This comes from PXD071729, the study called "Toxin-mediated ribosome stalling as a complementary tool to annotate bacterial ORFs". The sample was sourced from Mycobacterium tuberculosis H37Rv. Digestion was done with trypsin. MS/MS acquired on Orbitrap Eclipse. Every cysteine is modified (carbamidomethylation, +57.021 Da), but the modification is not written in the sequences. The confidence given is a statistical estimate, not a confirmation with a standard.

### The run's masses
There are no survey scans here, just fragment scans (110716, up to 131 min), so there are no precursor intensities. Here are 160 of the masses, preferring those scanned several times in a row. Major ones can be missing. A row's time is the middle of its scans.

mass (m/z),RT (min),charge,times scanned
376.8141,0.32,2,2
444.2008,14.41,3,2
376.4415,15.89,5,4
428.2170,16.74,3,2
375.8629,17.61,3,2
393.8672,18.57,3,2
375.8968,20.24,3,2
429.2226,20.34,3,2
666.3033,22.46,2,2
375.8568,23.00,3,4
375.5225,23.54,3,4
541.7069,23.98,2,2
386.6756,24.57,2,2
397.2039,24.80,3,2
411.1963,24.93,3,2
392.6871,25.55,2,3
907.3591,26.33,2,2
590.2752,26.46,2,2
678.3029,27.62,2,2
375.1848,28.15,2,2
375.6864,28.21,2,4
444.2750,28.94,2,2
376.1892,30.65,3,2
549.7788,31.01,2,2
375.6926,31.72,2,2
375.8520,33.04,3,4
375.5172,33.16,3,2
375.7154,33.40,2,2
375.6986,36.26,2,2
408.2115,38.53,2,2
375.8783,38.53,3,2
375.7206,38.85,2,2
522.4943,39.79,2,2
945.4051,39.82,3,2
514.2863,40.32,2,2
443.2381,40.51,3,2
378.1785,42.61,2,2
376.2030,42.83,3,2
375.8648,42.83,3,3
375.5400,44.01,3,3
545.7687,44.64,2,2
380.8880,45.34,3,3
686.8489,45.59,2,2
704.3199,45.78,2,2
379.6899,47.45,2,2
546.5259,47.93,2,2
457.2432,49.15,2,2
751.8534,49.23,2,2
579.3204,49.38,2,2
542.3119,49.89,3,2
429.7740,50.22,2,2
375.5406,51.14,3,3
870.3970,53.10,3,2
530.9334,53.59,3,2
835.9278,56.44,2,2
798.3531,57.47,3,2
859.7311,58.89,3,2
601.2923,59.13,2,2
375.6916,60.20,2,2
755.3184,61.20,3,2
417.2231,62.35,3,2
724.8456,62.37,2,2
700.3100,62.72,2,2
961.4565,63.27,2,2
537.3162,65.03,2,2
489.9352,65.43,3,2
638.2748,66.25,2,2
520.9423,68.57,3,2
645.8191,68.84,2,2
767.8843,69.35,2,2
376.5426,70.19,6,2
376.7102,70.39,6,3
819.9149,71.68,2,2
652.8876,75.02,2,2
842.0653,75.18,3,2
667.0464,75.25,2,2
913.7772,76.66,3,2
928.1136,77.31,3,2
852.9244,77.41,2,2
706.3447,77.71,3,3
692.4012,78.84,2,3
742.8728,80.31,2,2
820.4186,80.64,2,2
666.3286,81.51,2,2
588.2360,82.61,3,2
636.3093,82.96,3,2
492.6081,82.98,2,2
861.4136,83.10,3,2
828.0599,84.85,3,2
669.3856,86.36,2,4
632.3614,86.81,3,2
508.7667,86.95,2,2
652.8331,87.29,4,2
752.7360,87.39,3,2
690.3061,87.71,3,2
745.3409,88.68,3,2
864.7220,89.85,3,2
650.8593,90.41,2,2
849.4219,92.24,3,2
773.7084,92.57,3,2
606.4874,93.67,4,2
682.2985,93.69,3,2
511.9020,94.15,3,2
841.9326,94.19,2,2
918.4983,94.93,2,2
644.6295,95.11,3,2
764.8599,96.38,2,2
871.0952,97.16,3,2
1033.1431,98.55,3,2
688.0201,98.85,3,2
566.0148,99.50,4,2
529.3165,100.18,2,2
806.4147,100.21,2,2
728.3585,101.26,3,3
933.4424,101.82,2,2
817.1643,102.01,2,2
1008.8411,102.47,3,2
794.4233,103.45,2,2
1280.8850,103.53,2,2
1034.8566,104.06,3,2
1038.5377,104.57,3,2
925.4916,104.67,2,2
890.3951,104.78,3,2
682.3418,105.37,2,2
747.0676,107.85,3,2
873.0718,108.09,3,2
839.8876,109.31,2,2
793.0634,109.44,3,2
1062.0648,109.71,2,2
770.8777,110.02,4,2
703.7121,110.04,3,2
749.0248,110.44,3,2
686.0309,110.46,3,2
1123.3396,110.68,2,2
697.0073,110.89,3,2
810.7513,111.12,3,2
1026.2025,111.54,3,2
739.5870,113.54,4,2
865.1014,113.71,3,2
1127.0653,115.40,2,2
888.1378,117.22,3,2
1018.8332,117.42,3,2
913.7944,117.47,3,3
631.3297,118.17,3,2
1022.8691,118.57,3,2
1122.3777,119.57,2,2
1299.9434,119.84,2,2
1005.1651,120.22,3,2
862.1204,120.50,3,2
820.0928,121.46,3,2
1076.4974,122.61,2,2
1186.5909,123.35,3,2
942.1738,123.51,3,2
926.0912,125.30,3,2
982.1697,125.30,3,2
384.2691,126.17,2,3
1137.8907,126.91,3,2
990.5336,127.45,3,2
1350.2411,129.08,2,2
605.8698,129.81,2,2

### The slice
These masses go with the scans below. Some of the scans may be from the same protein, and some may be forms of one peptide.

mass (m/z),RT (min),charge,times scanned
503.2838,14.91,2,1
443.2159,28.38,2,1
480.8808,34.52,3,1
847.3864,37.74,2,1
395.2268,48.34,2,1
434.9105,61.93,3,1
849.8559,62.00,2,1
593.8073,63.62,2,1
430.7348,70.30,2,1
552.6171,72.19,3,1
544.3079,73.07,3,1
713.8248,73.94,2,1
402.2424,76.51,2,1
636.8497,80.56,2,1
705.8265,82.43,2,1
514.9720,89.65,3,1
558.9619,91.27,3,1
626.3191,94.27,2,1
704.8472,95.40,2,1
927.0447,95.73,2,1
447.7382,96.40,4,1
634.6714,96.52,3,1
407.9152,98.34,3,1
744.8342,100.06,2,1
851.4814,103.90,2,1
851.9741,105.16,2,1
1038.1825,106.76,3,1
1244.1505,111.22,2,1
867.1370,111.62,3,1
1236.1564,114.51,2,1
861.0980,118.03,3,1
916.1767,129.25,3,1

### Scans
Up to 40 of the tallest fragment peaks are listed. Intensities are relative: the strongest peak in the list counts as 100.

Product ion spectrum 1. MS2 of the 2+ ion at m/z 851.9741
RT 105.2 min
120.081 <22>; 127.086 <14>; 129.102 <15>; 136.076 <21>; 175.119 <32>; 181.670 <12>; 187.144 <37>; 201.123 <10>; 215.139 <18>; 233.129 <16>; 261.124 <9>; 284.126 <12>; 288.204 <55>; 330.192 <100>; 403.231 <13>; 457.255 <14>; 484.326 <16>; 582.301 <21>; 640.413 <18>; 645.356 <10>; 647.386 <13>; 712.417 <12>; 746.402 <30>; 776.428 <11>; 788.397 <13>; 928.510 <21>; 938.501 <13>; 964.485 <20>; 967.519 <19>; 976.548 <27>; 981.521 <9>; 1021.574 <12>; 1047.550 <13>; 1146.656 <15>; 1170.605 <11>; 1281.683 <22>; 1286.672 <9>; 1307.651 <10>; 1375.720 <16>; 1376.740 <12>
Best hit: TILGGN(+0.98)GISLEYPVIR (95%)
Annotation:
imm(Y) 136.076
y1 175.119
a2 187.144
b2 215.139
y2 288.204
y4 484.326
y5 647.386
y6 776.428
y8 976.548
y10 1146.656
y13 1375.720

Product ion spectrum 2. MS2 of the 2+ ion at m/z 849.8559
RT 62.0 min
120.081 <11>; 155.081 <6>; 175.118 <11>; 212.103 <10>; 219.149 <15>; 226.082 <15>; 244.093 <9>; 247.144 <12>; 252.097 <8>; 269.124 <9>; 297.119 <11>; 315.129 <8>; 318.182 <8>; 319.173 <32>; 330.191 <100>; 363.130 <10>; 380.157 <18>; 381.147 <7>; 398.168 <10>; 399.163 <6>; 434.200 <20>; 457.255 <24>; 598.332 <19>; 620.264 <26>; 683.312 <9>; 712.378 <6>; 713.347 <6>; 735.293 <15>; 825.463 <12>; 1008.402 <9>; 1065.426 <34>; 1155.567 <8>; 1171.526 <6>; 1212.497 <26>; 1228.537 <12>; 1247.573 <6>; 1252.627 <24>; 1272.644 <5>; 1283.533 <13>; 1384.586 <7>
Best hit: ENATAFGCIDADDSGR (99%)
Annotation:
imm(F) 120.081
y1 175.118
b2-H2O 226.082
b2 244.093
b3-H2O 297.119
b3 315.129
y3 319.173
b4-H2O 398.168
y4 434.200
y6 620.264
y7 735.293
y9 1008.402
y10 1065.426
y11 1212.497
y12 1283.533
y13 1384.586

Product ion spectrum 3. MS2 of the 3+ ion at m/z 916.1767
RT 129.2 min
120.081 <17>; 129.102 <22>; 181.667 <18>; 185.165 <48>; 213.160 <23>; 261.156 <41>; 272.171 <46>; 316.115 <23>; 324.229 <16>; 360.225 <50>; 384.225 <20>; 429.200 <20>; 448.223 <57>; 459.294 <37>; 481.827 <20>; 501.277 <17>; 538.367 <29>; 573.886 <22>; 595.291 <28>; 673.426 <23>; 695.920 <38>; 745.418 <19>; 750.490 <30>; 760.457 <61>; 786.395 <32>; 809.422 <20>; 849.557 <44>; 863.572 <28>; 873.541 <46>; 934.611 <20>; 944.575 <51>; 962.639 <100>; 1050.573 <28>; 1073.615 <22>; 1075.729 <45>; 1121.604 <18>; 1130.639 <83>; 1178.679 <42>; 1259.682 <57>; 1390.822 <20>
Best hit: VGLTPDVVTILGTTASVAGALTLFPM(+15.99)GK selected as M+1 (60%)
Annotation:
imm(F) 120.081
a2 129.102
y4-CH4SO 384.225
y4 448.223
y5 595.291
y7 809.422
y10 1050.573
y11 1121.604

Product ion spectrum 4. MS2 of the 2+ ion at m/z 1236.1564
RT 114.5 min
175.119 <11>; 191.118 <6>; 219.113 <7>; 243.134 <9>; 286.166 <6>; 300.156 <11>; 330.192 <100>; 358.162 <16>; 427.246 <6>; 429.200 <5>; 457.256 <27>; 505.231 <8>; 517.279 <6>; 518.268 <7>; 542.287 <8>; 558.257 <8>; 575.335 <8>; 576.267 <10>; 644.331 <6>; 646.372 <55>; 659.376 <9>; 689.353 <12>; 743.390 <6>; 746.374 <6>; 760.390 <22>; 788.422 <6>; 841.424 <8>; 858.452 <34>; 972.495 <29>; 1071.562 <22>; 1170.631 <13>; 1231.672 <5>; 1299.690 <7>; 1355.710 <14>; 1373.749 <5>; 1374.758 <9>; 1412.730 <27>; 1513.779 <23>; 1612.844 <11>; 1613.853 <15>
Best hit: AFLEDLAVVTGGQVVNPDAGMVLR (99%)
Annotation:
y1 175.119
a2 191.118
b2 219.113
int. LE 243.134
int. DLA 300.156
int. LED 358.162
int. EDLA 429.200
int. FLED 505.231
b5-H2O 558.257
y5 575.335
b5 576.267
y6 646.372
b6 689.353
y7-H2O 743.390
b7 760.390
y8-NH3 841.424
y8 858.452
y9 972.495
y10 1071.562
y11 1170.631
y13 1355.710
y14 1412.730
y15 1513.779
y16 1612.844
b16 1613.853

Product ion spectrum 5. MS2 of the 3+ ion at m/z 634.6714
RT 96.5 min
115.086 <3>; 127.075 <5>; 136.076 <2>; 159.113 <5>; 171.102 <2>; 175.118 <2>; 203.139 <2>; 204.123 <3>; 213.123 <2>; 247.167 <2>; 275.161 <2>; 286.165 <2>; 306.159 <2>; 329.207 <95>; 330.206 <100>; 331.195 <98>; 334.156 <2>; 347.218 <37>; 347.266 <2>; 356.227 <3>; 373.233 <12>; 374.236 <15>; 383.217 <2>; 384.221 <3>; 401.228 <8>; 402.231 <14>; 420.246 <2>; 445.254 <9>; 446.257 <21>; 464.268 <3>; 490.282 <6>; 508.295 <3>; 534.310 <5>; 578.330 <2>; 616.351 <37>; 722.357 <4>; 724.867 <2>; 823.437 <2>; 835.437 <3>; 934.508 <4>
Best hit: ASVPVHVNTHEALWVSR (60%)
Annotation:
y1 175.118
y12²⁺ 724.867

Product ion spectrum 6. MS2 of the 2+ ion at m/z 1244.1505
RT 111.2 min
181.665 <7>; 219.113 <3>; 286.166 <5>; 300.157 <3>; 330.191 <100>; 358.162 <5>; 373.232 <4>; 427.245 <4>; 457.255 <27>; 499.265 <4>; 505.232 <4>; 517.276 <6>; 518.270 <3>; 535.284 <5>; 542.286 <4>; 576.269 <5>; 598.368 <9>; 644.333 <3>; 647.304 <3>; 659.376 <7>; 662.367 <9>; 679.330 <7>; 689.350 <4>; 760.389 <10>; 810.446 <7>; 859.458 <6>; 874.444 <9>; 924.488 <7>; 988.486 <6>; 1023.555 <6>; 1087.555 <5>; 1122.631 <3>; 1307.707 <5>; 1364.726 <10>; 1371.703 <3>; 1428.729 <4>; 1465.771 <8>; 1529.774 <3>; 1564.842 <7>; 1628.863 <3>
Compared with scan 4, this peptide measures about 15.99 Da heavier. Recurring here: scan 4's b2, b5, b6 and b7. Moved by the same mass: scan 4's y6 to 662.367, y8 to 874.444, y9 to 988.486, y10 to 1087.555, y13 to 1371.703.
Best hit: AFLEDLAVVTGGQVVNPDAGM(+15.99)VLR (99%)
Annotation:
b2 219.113
int. DLA 300.157
int. LED 358.162
int. FLED 505.232
y4-NH3 517.276
b5 576.269
y6-CH4SO 598.368
y6 662.367
b6 689.350
b7 760.389
y8-CH4SO 810.446
b8 859.458
y8 874.444
y9-CH4SO 924.488
y9 988.486
y10-CH4SO 1023.555
y10 1087.555
y11-CH4SO 1122.631
y13-CH4SO 1307.707
y14-CH4SO 1364.726
y13 1371.703
y14 1428.729
y15-CH4SO 1465.771
y15 1529.774
y16-CH4SO 1564.842

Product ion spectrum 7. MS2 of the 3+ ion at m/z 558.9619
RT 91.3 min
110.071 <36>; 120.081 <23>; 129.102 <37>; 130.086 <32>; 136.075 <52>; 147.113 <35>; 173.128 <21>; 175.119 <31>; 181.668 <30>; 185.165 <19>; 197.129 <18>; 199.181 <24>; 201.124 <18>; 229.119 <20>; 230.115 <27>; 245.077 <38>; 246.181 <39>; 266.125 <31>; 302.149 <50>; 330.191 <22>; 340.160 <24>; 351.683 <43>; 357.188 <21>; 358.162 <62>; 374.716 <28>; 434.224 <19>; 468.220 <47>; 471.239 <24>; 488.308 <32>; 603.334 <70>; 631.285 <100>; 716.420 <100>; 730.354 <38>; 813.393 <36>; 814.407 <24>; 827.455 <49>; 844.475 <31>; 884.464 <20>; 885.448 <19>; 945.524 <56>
Best hit: TTHQYVTQIDELVK (99%)
Annotation:
imm(H) 110.071
y1-H2O 129.102
y1-NH3 130.086
imm(Y) 136.075
y1 147.113
int. VT-CO 173.128
int. VT 201.124
int. ID 229.119
int. TQ 230.115
int. DE 245.077
y2 246.181
int. HQ 266.125
b3 340.160
int. IDE 358.162
b4 468.220
y4 488.308
y5 603.334
b5 631.285
y6 716.420
b6 730.354
b7-H2O 813.393
y7-NH3 827.455
y7 844.475
y8 945.524

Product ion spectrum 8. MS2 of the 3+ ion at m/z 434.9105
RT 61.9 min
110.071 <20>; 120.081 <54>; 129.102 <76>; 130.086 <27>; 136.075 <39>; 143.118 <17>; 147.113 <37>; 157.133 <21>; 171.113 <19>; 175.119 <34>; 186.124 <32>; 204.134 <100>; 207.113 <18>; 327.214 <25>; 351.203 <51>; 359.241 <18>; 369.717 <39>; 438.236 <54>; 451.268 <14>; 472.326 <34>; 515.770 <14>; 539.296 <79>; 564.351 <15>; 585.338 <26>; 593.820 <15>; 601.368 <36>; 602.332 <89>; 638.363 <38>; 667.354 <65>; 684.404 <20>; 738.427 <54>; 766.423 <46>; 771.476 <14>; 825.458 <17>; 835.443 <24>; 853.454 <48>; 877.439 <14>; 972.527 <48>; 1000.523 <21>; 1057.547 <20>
Best hit: VGLRPDQVSFGK (99%)
Annotation:
imm(F) 120.081
a2 129.102
y1-NH3 130.086
int. GL-CO 143.118
y1 147.113
int. GL 171.113
y2-H2O 186.124
y2 204.134
int. GLR 327.214
y3 351.203
y4 438.236
y11-NH3²⁺ 593.820
y11²⁺ 602.332
b6 638.363
a7 738.427
b7 766.423
y8 877.439

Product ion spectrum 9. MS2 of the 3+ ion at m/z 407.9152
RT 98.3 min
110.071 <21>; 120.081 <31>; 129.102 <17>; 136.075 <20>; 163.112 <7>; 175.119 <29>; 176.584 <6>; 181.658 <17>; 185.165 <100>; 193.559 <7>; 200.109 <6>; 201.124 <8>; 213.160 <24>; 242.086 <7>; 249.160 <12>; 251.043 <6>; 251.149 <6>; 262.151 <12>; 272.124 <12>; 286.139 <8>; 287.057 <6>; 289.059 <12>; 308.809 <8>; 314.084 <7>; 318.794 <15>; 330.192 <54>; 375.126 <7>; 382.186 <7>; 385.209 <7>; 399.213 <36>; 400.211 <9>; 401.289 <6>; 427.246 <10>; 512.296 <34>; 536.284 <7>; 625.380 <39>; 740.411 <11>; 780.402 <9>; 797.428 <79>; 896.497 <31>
Best hit: IVIVGDILHSR (99%)
Annotation:
imm(H) 110.071
y1 175.119
a2 185.165
y3²⁺ 200.109
b2 213.160
int. LH 251.149
y2 262.151
int. VGD 272.124
int. GDI 286.139
y3-NH3 382.186
int. IVGD 385.209
y3 399.213
y4 512.296
y5 625.380
y6 740.411
y7-NH3 780.402
y7 797.428
y8 896.497

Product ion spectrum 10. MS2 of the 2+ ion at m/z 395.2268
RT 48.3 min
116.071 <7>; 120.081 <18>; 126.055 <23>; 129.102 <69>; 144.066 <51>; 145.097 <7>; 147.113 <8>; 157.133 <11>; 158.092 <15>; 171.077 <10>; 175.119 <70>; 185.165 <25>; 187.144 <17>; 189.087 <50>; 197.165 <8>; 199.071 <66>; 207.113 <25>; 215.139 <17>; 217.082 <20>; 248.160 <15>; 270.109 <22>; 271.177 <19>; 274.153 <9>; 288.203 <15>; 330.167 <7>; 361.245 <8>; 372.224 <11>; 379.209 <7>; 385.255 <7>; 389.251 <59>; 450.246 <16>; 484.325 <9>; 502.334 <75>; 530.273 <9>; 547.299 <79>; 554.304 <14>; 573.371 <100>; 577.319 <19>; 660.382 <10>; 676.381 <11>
Best hit: DTALTLR (99%)
Annotation:
y1-NH3 158.092
y1 175.119
int. LT-CO 187.144
a2 189.087
b2-H2O 199.071
int. LT 215.139
b2 217.082
b3-H2O 270.109
y2-NH3 271.177
y2 288.203
y3-NH3 372.224
y3 389.251
y4-H2O 484.325
y4 502.334
y5 573.371

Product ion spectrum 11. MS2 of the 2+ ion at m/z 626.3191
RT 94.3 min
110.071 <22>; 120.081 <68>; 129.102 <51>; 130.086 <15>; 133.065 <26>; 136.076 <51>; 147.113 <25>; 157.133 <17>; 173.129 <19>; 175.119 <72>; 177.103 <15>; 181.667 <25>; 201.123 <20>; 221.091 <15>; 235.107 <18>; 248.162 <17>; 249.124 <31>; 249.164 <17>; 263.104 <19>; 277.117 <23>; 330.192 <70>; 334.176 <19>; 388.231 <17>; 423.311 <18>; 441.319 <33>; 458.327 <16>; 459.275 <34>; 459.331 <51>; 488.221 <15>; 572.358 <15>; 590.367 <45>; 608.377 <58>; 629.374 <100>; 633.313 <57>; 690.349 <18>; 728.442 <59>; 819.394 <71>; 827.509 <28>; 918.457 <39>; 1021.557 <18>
Best hit: YGIVWGAMGAAR (90%)
Annotation:
imm(Y) 136.076
y1 175.119
b2 221.091
b3 334.176
y7 633.313
y8 819.394
y9 918.457
Looks chimeric with: FEAGTPMTSQVVGLAAAAR (3+, m/z 626.33): b2 277.117, y4 388.231, y7 629.374, y8 728.442, y9 827.509

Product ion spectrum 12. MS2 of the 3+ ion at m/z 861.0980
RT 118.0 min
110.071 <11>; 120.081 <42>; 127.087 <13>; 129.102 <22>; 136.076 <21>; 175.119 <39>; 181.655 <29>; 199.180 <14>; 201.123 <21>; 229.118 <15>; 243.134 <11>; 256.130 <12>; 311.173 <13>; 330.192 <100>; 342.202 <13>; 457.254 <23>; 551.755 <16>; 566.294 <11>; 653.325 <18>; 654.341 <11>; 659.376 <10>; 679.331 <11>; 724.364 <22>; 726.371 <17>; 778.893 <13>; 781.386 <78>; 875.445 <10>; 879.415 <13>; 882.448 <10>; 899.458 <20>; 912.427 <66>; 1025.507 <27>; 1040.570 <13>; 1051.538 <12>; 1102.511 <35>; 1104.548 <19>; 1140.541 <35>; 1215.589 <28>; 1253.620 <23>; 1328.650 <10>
Best hit: LKQETDGSGADIILDIMGASYLDR (90%)
Annotation:
imm(Y) 136.076
y1 175.119
int. DI-CO 201.123
int. DI 229.118
int. DII 342.202
b11²⁺ 551.755
y4 566.294
y5 653.325
y6 724.364
b15²⁺ 778.893
y7 781.386
y8 912.427
y9 1025.507
b11 1102.511
y10 1140.541
b12 1215.589
y11 1253.620

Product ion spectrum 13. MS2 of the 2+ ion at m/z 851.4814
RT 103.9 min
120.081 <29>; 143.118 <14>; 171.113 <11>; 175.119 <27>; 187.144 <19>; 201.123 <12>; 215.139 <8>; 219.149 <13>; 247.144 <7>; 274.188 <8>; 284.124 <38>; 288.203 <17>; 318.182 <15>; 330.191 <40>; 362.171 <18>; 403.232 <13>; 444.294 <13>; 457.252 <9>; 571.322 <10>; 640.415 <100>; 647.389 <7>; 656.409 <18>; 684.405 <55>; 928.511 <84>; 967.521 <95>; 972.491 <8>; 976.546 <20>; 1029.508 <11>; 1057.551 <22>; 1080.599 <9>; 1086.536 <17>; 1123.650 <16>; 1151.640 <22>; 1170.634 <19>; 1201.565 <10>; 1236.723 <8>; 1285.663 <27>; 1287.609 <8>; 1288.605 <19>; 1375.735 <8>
Against scan 1, the neutral mass is about 0.99 Da lighter. The peaks in common include that scan's b2, y1, y2, y5 and y8.
Best hit: TILGGNGISLEYPVIR (90%)
Annotation:
y1 175.119
a2 187.144
b2 215.139
y2 288.203
y5 647.389
y8 976.546
Looks chimeric with: RVEVSLPADLALSNGGGCDPVGVIR (3+, m/z 851.11): y4 444.294, b5 571.322, y6 640.415, b6 684.405, b9 967.521, y9 972.491, b10 1080.599, y11 1086.536, b11 1151.640, y13 1287.609

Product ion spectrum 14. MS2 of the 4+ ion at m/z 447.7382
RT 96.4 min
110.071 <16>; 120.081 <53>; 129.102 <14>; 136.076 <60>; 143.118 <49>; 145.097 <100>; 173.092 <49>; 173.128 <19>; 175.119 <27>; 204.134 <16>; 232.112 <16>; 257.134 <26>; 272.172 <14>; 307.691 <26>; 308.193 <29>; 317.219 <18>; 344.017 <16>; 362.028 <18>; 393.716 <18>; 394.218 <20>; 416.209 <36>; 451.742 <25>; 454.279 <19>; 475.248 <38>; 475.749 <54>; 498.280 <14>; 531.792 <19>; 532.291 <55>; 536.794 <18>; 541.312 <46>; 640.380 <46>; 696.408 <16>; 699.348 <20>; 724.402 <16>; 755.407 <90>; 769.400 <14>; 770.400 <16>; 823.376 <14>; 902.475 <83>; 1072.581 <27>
Best hit: VTGIPVGDLITHEHGDK (60%)
Annotation:
imm(H) 110.071
y1-H2O 129.102
a2 173.128
y7 823.376
Looks chimeric with: TAVGLFDVSHLGK (3+, m/z 448.58): b2 173.092, y2 204.134, y3 317.219, y4 454.279, y5 541.312, y6 640.380, y7 755.407, y8 902.475, y10 1072.581

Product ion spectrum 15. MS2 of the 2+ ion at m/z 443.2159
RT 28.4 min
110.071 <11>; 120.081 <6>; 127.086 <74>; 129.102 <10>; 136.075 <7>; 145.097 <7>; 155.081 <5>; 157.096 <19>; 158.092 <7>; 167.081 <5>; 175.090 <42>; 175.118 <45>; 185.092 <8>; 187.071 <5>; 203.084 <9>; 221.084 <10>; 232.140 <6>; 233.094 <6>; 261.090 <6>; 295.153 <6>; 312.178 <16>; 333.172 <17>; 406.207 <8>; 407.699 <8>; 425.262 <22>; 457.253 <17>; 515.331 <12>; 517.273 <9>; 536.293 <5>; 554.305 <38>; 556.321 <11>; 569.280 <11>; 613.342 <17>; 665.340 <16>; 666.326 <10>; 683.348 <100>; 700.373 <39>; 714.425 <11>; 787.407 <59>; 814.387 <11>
Best hit: AMEELHR (99%)
Annotation:
imm(H) 110.071
y1-NH3 158.092
a2 175.090
y1 175.118
b2 203.084
int. ME-CO 233.094
int. ME 261.090
y2-NH3 295.153
y2 312.178
y5-H2O²⁺ 333.172
y6²⁺ 407.699
y3 425.262
y4-H2O 536.293
y4 554.305
y5-H2O 665.340
y5-NH3 666.326
y5 683.348
y6 814.387

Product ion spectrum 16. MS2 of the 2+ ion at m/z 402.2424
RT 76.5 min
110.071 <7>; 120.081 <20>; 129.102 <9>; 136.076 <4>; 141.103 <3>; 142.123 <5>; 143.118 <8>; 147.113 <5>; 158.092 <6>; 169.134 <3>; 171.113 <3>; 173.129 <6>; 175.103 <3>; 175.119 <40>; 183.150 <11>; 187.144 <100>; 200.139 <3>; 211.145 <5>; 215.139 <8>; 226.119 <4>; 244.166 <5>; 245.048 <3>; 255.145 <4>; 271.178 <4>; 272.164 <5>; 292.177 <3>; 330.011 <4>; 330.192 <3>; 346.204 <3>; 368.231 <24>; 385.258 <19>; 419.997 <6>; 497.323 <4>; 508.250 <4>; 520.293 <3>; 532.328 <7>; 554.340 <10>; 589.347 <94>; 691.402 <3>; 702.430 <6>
Best hit: TLGFPIR (99%)
Annotation:
imm(F) 120.081
int. LG-CO 143.118
y1-NH3 158.092
int. LG 171.113
y1 175.119
int. PI-CO 183.150
a2 187.144
int. PI 211.145
b2 215.139
a3 244.166
y2-NH3 271.178
b3 272.164
y3-NH3 368.231
y3 385.258
y4 532.328
y5 589.347
y6 702.430

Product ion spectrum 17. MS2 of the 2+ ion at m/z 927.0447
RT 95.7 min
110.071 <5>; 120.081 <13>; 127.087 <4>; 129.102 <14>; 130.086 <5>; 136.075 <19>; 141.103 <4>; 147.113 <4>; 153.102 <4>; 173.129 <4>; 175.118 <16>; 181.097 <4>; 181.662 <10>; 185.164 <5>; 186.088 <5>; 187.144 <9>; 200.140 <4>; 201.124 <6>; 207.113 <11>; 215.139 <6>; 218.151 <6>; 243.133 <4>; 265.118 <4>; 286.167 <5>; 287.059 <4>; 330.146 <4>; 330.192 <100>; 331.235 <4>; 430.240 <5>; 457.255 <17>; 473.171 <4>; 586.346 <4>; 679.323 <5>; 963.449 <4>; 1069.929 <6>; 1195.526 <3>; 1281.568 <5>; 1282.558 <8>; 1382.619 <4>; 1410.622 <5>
Best hit: no reliable match

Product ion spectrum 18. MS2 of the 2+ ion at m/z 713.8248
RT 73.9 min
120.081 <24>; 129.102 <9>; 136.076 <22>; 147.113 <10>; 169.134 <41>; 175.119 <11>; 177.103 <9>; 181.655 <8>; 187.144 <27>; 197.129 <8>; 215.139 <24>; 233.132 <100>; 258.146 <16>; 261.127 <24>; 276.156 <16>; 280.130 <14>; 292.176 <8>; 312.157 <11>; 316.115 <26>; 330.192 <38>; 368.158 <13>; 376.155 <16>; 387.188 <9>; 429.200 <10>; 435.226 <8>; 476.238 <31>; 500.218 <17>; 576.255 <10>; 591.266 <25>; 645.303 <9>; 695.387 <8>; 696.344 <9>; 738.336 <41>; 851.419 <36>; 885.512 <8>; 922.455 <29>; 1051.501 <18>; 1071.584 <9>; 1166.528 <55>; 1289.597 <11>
Best hit: M(+15.99)IDEALFDAEEK (99%)
Annotation:
imm(F) 120.081
y1-H2O 129.102
y1 147.113
b2-CH4SO 197.129
a2 233.132
y2-H2O 258.146
b2 261.127
y2 276.156
b3-CH4SO 312.157
int. DEA 316.115
b3 376.155
y3-H2O 387.188
int. IDEA 429.200
y4 476.238
y5 591.266
y6 738.336
y7 851.419
y8 922.455
y9 1051.501
y10 1166.528

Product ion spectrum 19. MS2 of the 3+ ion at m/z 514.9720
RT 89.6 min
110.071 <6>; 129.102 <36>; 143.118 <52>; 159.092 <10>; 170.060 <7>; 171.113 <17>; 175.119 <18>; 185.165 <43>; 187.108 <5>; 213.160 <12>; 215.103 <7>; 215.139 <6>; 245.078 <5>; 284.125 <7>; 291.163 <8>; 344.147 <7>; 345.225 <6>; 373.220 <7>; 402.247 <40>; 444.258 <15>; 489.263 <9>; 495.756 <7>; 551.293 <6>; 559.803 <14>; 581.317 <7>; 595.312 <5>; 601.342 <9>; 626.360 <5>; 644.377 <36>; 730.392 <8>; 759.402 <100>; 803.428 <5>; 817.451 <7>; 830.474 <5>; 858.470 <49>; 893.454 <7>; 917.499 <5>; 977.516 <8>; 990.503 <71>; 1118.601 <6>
Best hit: LVVIKPYEANQLR (98%)
Annotation:
y1 175.119
a2 185.165
b2 213.160
y11³⁺ 444.258
y8²⁺ 495.756
y9-NH3²⁺ 551.293
y9²⁺ 559.803
y5 601.342
y6 730.392
y7 893.454
y8 990.503
y9 1118.601
Looks chimeric with: GLVDELGGLR (2+, m/z 514.79): b2 171.113, y3 345.225, y4 402.247, y6 644.377, y7 759.402, y8 858.470

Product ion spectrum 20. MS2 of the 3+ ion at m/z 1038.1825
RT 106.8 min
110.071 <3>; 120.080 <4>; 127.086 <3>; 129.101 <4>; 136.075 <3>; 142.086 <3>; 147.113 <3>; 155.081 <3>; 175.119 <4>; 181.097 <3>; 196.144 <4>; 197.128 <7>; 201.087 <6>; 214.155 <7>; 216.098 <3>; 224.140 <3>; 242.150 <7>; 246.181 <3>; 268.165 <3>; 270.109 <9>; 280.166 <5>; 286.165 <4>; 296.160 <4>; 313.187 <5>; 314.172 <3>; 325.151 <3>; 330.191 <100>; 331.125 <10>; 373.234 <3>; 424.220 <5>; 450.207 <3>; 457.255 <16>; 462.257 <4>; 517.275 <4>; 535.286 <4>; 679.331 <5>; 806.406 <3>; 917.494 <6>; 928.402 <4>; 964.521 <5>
Best hit: QLAELPGDPTVFPGHWYSAEPSASLSEVK (60%)
Annotation:
imm(H) 110.071
imm(F) 120.080
y1-H2O 129.101
imm(Y) 136.075
y1 147.113
a2 214.155
b2-H2O 224.140
b2 242.150
y2 246.181
int. LPG 268.165
int. PGD 270.109
b3-NH3 296.160
b3 313.187
int. LAE 314.172
b4-H2O 424.220
y4 462.257
b8-H2O 806.406
y9 917.494

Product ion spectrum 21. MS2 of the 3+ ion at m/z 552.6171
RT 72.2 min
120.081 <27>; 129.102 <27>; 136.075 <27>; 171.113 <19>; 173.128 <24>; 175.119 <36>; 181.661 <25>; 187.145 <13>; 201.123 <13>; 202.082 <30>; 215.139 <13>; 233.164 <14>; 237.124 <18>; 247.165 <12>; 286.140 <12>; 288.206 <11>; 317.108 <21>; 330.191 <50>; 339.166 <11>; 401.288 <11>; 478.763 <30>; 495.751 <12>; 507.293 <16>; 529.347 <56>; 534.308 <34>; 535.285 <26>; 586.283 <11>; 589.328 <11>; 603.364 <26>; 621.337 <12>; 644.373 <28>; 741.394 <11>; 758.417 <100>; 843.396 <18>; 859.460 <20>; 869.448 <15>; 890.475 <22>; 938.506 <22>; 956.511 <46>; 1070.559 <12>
Best hit: NSDLGVNPTNDGALIR (99%)
Annotation:
int. LG 171.113
y1 175.119
b2 202.082
int. DLG 286.140
y2 288.206
b3 317.108
y3 401.288
y9²⁺ 478.763
y5 529.347
b6 586.283
y6 644.373
y7-NH3 741.394
y7 758.417
y8 859.460
y9-H2O 938.506
y9 956.511
y10 1070.559

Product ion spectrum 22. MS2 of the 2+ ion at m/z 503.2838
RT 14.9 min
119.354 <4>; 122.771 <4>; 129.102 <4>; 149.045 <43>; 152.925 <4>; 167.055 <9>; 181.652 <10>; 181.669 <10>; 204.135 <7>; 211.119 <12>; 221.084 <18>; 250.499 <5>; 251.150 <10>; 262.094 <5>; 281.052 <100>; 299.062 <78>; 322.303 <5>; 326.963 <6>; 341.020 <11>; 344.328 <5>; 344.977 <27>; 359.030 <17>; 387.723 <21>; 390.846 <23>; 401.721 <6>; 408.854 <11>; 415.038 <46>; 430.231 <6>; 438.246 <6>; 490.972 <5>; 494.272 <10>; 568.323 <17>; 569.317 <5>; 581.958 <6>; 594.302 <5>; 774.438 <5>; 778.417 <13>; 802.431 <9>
Best hit: ARPVSGPHGK (90%)
Annotation:
y1-H2O 129.102
y2 204.135
b2-NH3 211.119
b8²⁺ 401.721
b9²⁺ 430.231
y4 438.246
precursor-H2O²⁺ 494.272
b6 568.323
a8 774.438
y8 778.417
b8 802.431

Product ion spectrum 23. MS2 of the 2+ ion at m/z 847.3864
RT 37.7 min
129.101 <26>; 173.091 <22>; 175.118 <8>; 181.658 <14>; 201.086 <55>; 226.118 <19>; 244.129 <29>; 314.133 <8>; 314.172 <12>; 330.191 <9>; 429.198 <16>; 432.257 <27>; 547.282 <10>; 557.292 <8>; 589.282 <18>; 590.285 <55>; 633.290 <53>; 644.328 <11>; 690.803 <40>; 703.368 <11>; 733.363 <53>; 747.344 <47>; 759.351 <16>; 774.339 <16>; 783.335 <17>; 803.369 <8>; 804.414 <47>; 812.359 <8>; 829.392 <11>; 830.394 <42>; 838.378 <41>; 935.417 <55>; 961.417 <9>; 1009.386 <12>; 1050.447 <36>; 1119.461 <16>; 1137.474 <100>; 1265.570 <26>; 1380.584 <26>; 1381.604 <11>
Best hit: AEIDKSDSDWDREK (99%)
Annotation:
y1-H2O 129.101
a2 173.091
b2 201.086
int. DK 244.129
b3 314.172
b4 429.198
y3 432.257
y4 547.282
b5 557.292
y10²⁺ 633.290
b6 644.328
y11²⁺ 690.803
y5 733.363
y12²⁺ 747.344
b7 759.351
b13²⁺ 774.339
precursor-H2O²⁺ 838.378
y7 935.417
b9 961.417
y8 1050.447
y9-H2O 1119.461
y9 1137.474
y10 1265.570
y11 1380.584

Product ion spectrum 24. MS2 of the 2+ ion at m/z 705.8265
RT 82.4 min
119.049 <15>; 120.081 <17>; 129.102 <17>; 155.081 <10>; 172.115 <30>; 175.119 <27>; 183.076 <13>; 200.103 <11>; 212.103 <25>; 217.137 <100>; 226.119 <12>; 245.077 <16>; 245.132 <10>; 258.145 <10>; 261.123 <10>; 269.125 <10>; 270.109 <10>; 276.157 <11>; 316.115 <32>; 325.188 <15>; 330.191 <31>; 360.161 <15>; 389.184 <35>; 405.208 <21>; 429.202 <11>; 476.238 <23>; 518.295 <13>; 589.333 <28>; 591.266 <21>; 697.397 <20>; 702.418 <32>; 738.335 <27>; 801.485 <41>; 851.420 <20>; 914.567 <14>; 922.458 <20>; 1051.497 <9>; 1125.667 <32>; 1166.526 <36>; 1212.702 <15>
Compared with scan 18, the neutral mass is about 16.00 Da lighter. The peaks in common include that scan's y2, y4, y5, y6, y7, y8, y9 and y10. Shifted by that mass: that scan's b2 to 245.132, b3 to 360.161.
Best hit: MIDEALFDAEEK (99%)
Annotation:
imm(F) 120.081
y1-H2O 129.102
a2 217.137
b2 245.132
y2-H2O 258.145
y2 276.157
int. DEA 316.115
b3 360.161
int. IDEA 429.202
y4 476.238
y5 591.266
y6 738.335
y7 851.420
y8 922.458
y9 1051.497
y10 1166.526

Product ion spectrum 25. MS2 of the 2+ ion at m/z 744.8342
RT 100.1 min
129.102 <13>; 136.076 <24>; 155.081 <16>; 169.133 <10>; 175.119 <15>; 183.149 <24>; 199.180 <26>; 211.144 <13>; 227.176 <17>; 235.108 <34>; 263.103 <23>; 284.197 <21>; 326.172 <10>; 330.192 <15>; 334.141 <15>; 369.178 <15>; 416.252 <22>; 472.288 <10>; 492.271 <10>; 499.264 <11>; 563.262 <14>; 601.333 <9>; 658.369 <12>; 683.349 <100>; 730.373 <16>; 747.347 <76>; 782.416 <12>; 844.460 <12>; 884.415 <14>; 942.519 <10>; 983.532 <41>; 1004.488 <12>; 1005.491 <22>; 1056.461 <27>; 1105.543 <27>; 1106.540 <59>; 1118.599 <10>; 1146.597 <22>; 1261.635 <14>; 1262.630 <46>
Best hit: DFAVGDMFATQMR (90%)
Annotation:
y1 175.119
a2 235.108
b2 263.103
b3 334.141
y7 884.415
y9 1056.461
Looks chimeric with: LLGVTCLEELSPR (2+, m/z 743.90): b2 227.176, b3 284.197, y4 472.288, y5 601.333, y6 730.373

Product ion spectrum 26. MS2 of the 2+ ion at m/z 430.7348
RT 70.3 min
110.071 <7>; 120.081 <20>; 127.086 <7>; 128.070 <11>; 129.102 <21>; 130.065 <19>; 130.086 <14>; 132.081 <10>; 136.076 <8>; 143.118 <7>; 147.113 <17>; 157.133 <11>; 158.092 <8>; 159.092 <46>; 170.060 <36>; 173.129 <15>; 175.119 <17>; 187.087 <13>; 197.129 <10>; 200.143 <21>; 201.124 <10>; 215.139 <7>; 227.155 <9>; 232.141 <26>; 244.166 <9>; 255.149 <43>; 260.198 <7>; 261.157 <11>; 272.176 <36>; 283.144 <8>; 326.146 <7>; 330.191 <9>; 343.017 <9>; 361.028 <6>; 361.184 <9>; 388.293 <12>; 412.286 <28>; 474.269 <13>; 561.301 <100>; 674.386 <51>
Best hit: WLSLEGR (99%)
Annotation:
y1-NH3 158.092
imm(W) 159.092
int. LS-CO 173.129
y1 175.119
int. LS 201.124
y2 232.141
a2 272.176
y3 361.184
y4 474.269
y5 561.301
y6 674.386

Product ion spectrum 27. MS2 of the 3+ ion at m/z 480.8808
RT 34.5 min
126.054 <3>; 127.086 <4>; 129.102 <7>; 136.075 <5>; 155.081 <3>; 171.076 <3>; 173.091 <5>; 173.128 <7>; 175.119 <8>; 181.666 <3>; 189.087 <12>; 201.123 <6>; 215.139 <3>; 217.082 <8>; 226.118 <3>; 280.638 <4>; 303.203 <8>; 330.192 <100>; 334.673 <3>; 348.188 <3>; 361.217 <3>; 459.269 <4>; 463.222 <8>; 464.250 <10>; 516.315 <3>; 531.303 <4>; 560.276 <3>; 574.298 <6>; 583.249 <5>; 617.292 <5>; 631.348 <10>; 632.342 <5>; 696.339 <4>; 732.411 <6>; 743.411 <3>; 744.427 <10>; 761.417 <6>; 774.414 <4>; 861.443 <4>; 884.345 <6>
Best hit: none found

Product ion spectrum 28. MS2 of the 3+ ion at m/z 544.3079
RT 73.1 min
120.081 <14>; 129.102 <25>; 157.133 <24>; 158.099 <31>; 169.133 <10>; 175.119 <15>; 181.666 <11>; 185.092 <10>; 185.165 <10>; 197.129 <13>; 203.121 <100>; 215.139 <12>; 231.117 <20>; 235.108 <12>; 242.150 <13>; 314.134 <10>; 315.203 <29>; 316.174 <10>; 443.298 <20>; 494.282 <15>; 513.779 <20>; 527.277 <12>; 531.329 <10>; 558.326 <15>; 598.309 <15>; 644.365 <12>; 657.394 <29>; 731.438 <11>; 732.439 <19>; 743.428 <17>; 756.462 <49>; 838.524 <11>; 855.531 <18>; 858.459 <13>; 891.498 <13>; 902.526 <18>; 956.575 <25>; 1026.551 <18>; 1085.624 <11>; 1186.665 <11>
Best hit: MVLTTETVVVDKPAK (99%)
Annotation:
y1-H2O 129.102
int. LT-H2O 197.129
a2 203.121
int. LT 215.139
b2 231.117
y3 315.203
y4 443.298
y5 558.326
y12²⁺ 644.365
y6 657.394
y7 756.462
y8 855.531
y9 956.575
y10 1085.624
y11 1186.665

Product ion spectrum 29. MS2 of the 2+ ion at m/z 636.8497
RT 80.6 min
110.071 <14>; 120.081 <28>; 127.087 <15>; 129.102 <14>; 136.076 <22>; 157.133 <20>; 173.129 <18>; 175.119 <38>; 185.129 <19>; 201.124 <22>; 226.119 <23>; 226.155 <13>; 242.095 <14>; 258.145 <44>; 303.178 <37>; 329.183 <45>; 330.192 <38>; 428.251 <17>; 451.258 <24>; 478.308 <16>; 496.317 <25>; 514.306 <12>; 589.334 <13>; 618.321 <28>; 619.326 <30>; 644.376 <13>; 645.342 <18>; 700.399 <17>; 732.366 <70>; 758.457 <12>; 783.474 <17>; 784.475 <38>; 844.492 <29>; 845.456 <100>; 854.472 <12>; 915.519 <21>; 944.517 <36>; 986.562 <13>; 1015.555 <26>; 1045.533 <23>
Best hit: SGLAVLSQVDGAR (99%)
Annotation:
int. LA-CO 157.133
int. LS-CO 173.129
y1 175.119
int. LA 185.129
int. LS 201.124
b3 258.145
y3 303.178
b4 329.183
b5 428.251
y7 732.366
y8 845.456
y9 944.517
y10 1015.555

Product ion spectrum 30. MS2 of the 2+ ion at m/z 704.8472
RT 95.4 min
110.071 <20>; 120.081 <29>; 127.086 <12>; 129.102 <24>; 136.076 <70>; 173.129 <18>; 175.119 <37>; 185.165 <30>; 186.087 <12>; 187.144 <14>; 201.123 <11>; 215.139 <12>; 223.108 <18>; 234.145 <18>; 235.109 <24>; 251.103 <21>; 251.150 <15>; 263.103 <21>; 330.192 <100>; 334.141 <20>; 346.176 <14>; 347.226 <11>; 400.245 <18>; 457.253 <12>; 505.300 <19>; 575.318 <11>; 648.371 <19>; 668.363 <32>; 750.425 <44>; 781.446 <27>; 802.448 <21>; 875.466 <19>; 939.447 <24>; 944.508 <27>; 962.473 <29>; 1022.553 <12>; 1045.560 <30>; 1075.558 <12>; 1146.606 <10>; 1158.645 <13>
Best hit: DFALCVQSALER (99%)
Annotation:
imm(F) 120.081
y1 175.119
a2 235.109
b2 263.103
b3 334.141
y5 575.318
y7 802.448
y8 962.473
y9 1075.558
y10 1146.606

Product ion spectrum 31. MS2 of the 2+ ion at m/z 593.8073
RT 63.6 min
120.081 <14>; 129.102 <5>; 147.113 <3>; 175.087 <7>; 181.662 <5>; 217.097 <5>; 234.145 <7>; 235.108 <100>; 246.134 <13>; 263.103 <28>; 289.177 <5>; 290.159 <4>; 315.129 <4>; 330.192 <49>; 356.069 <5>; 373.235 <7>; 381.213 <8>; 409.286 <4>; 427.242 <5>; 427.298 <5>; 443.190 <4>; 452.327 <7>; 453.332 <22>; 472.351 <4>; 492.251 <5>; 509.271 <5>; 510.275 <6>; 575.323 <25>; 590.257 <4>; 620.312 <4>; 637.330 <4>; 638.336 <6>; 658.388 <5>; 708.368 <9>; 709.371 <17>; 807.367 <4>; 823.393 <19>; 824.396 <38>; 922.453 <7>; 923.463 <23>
Best hit: GADADVAIIDAR (60%)
Annotation:
b4 315.129
y6 658.388
b10-H2O 923.463
Looks chimeric with: DFVDAQQFSK (2+, m/z 592.78): y1 147.113, y2 234.145, b2 263.103, y3 381.213, y4 509.271, y5 637.330, y6 708.368, y7 823.393

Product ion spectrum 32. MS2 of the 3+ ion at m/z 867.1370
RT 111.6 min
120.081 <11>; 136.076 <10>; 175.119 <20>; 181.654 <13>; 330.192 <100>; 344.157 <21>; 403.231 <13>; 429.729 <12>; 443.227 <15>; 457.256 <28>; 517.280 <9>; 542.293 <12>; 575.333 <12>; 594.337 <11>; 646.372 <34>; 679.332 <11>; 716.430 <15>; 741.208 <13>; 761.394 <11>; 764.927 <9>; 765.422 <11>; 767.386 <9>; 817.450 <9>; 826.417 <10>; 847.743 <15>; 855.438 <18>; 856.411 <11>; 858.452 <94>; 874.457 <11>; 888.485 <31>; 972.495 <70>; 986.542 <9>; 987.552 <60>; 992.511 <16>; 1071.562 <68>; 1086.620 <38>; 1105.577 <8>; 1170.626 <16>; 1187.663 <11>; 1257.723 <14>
Against scan 4, the neutral mass is about 128.09 Da heavier. The peaks in common include scan 4's y1, y5, y6, y8, y9, y10 and y11. Moved by the same mass: that scan's b6 to 817.450 (b7 here), b7 to 888.485 (b8 here).
Best hit: KAFLEDLAVVTGGQVVNPDAGMVLR (99%)
Annotation:
imm(F) 120.081
y1 175.119
int. TGGQ 344.157
y8²⁺ 429.729
y5 575.333
b11²⁺ 594.337
y6 646.372
y7 761.394
b15²⁺ 764.927
b15²⁺ M+1 765.422
b7 817.450
y8 858.452
b8 888.485
y9 972.495
b9 987.552
y10 1071.562
b10 1086.620
y11 1170.626
b11 1187.663

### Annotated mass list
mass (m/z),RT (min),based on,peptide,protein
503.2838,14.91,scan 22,ARPVSGPHGK,Probable oxidoreductase (P72043)
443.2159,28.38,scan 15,AMEELHR,frr
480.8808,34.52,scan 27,unknown,-
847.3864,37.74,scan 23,AEIDKSDSDWDREK,groEL1
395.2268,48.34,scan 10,DTALTLR,pyrB
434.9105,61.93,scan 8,VGLRPDQVSFGK,fadE7
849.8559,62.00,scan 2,ENATAFGCIDADDSGR,glgC
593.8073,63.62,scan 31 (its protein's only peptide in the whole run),GADADVAIIDAR (uncertain),"Probable transcriptional regulatory protein (I6X5M3), if the peptide is right (rests on one peptide)"
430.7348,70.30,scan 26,WLSLEGR,Rv2074
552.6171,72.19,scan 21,NSDLGVNPTNDGALIR,frr
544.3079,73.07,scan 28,MVLTTETVVVDKPAK,groEL1
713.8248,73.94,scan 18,M(+15.99)IDEALFDAEEK,frr
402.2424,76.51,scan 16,TLGFPIR,Conserved protein (O53448)
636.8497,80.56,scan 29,SGLAVLSQVDGAR,Rv2074
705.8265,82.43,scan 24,MIDEALFDAEEK,frr
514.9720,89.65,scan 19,LVVIKPYEANQLR,frr
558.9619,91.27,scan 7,TTHQYVTQIDELVK,frr
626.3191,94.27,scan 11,YGIVWGAMGAAR,fadE7
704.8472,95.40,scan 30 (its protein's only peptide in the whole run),DFALCVQSALER,Conserved protein (O53147) (rests on one peptide)
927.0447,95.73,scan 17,unknown,-
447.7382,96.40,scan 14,VTGIPVGDLITHEHGDK (uncertain),"Possible glyoxalase II (Hydroxyacylglutathione hydrolase) (GLX II) (I6Y4A5), if the peptide is right"
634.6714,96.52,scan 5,ASVPVHVNTHEALWVSR (uncertain),"Possible glyoxalase II (Hydroxyacylglutathione hydrolase) (GLX II) (I6Y4A5), if the peptide is right"
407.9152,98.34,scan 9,IVIVGDILHSR,pyrB
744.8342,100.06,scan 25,DFAVGDMFATQMR,Possible glyoxalase II (Hydroxyacylglutathione hydrolase) (GLX II) (I6Y4A5)
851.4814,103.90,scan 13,TILGGNGISLEYPVIR,fadE7
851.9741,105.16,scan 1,TILGGN(+0.98)GISLEYPVIR,fadE7
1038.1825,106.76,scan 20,QLAELPGDPTVFPGHWYSAEPSASLSEVK (uncertain),"Possible glyoxalase II (Hydroxyacylglutathione hydrolase) (GLX II) (I6Y4A5), if the peptide is right"
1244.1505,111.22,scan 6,AFLEDLAVVTGGQVVNPDAGM(+15.99)VLR,groEL1
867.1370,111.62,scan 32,KAFLEDLAVVTGGQVVNPDAGMVLR,groEL1
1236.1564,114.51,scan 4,AFLEDLAVVTGGQVVNPDAGMVLR,groEL1
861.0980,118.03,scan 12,LKQETDGSGADIILDIMGASYLDR,Probable oxidoreductase (P72043)
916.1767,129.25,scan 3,VGLTPDVVTILGTTASVAGALTLFPM(+15.99)GK selected as M+1 (uncertain),"pgsA1, if the peptide is right"

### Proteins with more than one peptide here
- Scans 1, 8, 11 and 13: 3 peptides of Acyl-CoA dehydrogenase FadE7 (fadE7, P95208). These scans cover residues 255-266, 320-331 and 347-362 of its 395 residues.
- Scans 4, 6, 23, 28 and 32: 4 peptides of Chaperonin GroEL 1 (groEL1, P9WPE9). These scans cover residues 284-308, 349-362 and 513-527 of its 539 residues.
- Scans 7, 15, 18, 19, 21 and 24: 5 peptides of Ribosome-recycling factor (frr, P9WGY1). These scans cover residues 1-12, 64-76, 84-99, 135-141 and 163-176 of its 185 residues.
- Scans 9 and 10: 2 peptides of Aspartate carbamoyltransferase catalytic subunit (pyrB, P9WIT7). These scans cover residues 91-97 and 163-173 of its 319 residues.
- Scans 12 and 22: 2 peptides of Probable oxidoreductase (Rv3777, P72043). These scans cover residues 200-223 and 266-275 of its 328 residues.
- Scans 26 and 29: 2 peptides of F420H(2)-dependent biliverdin reductase (Rv2074, P9WLL7). These scans cover residues 68-87 of its 137 residues.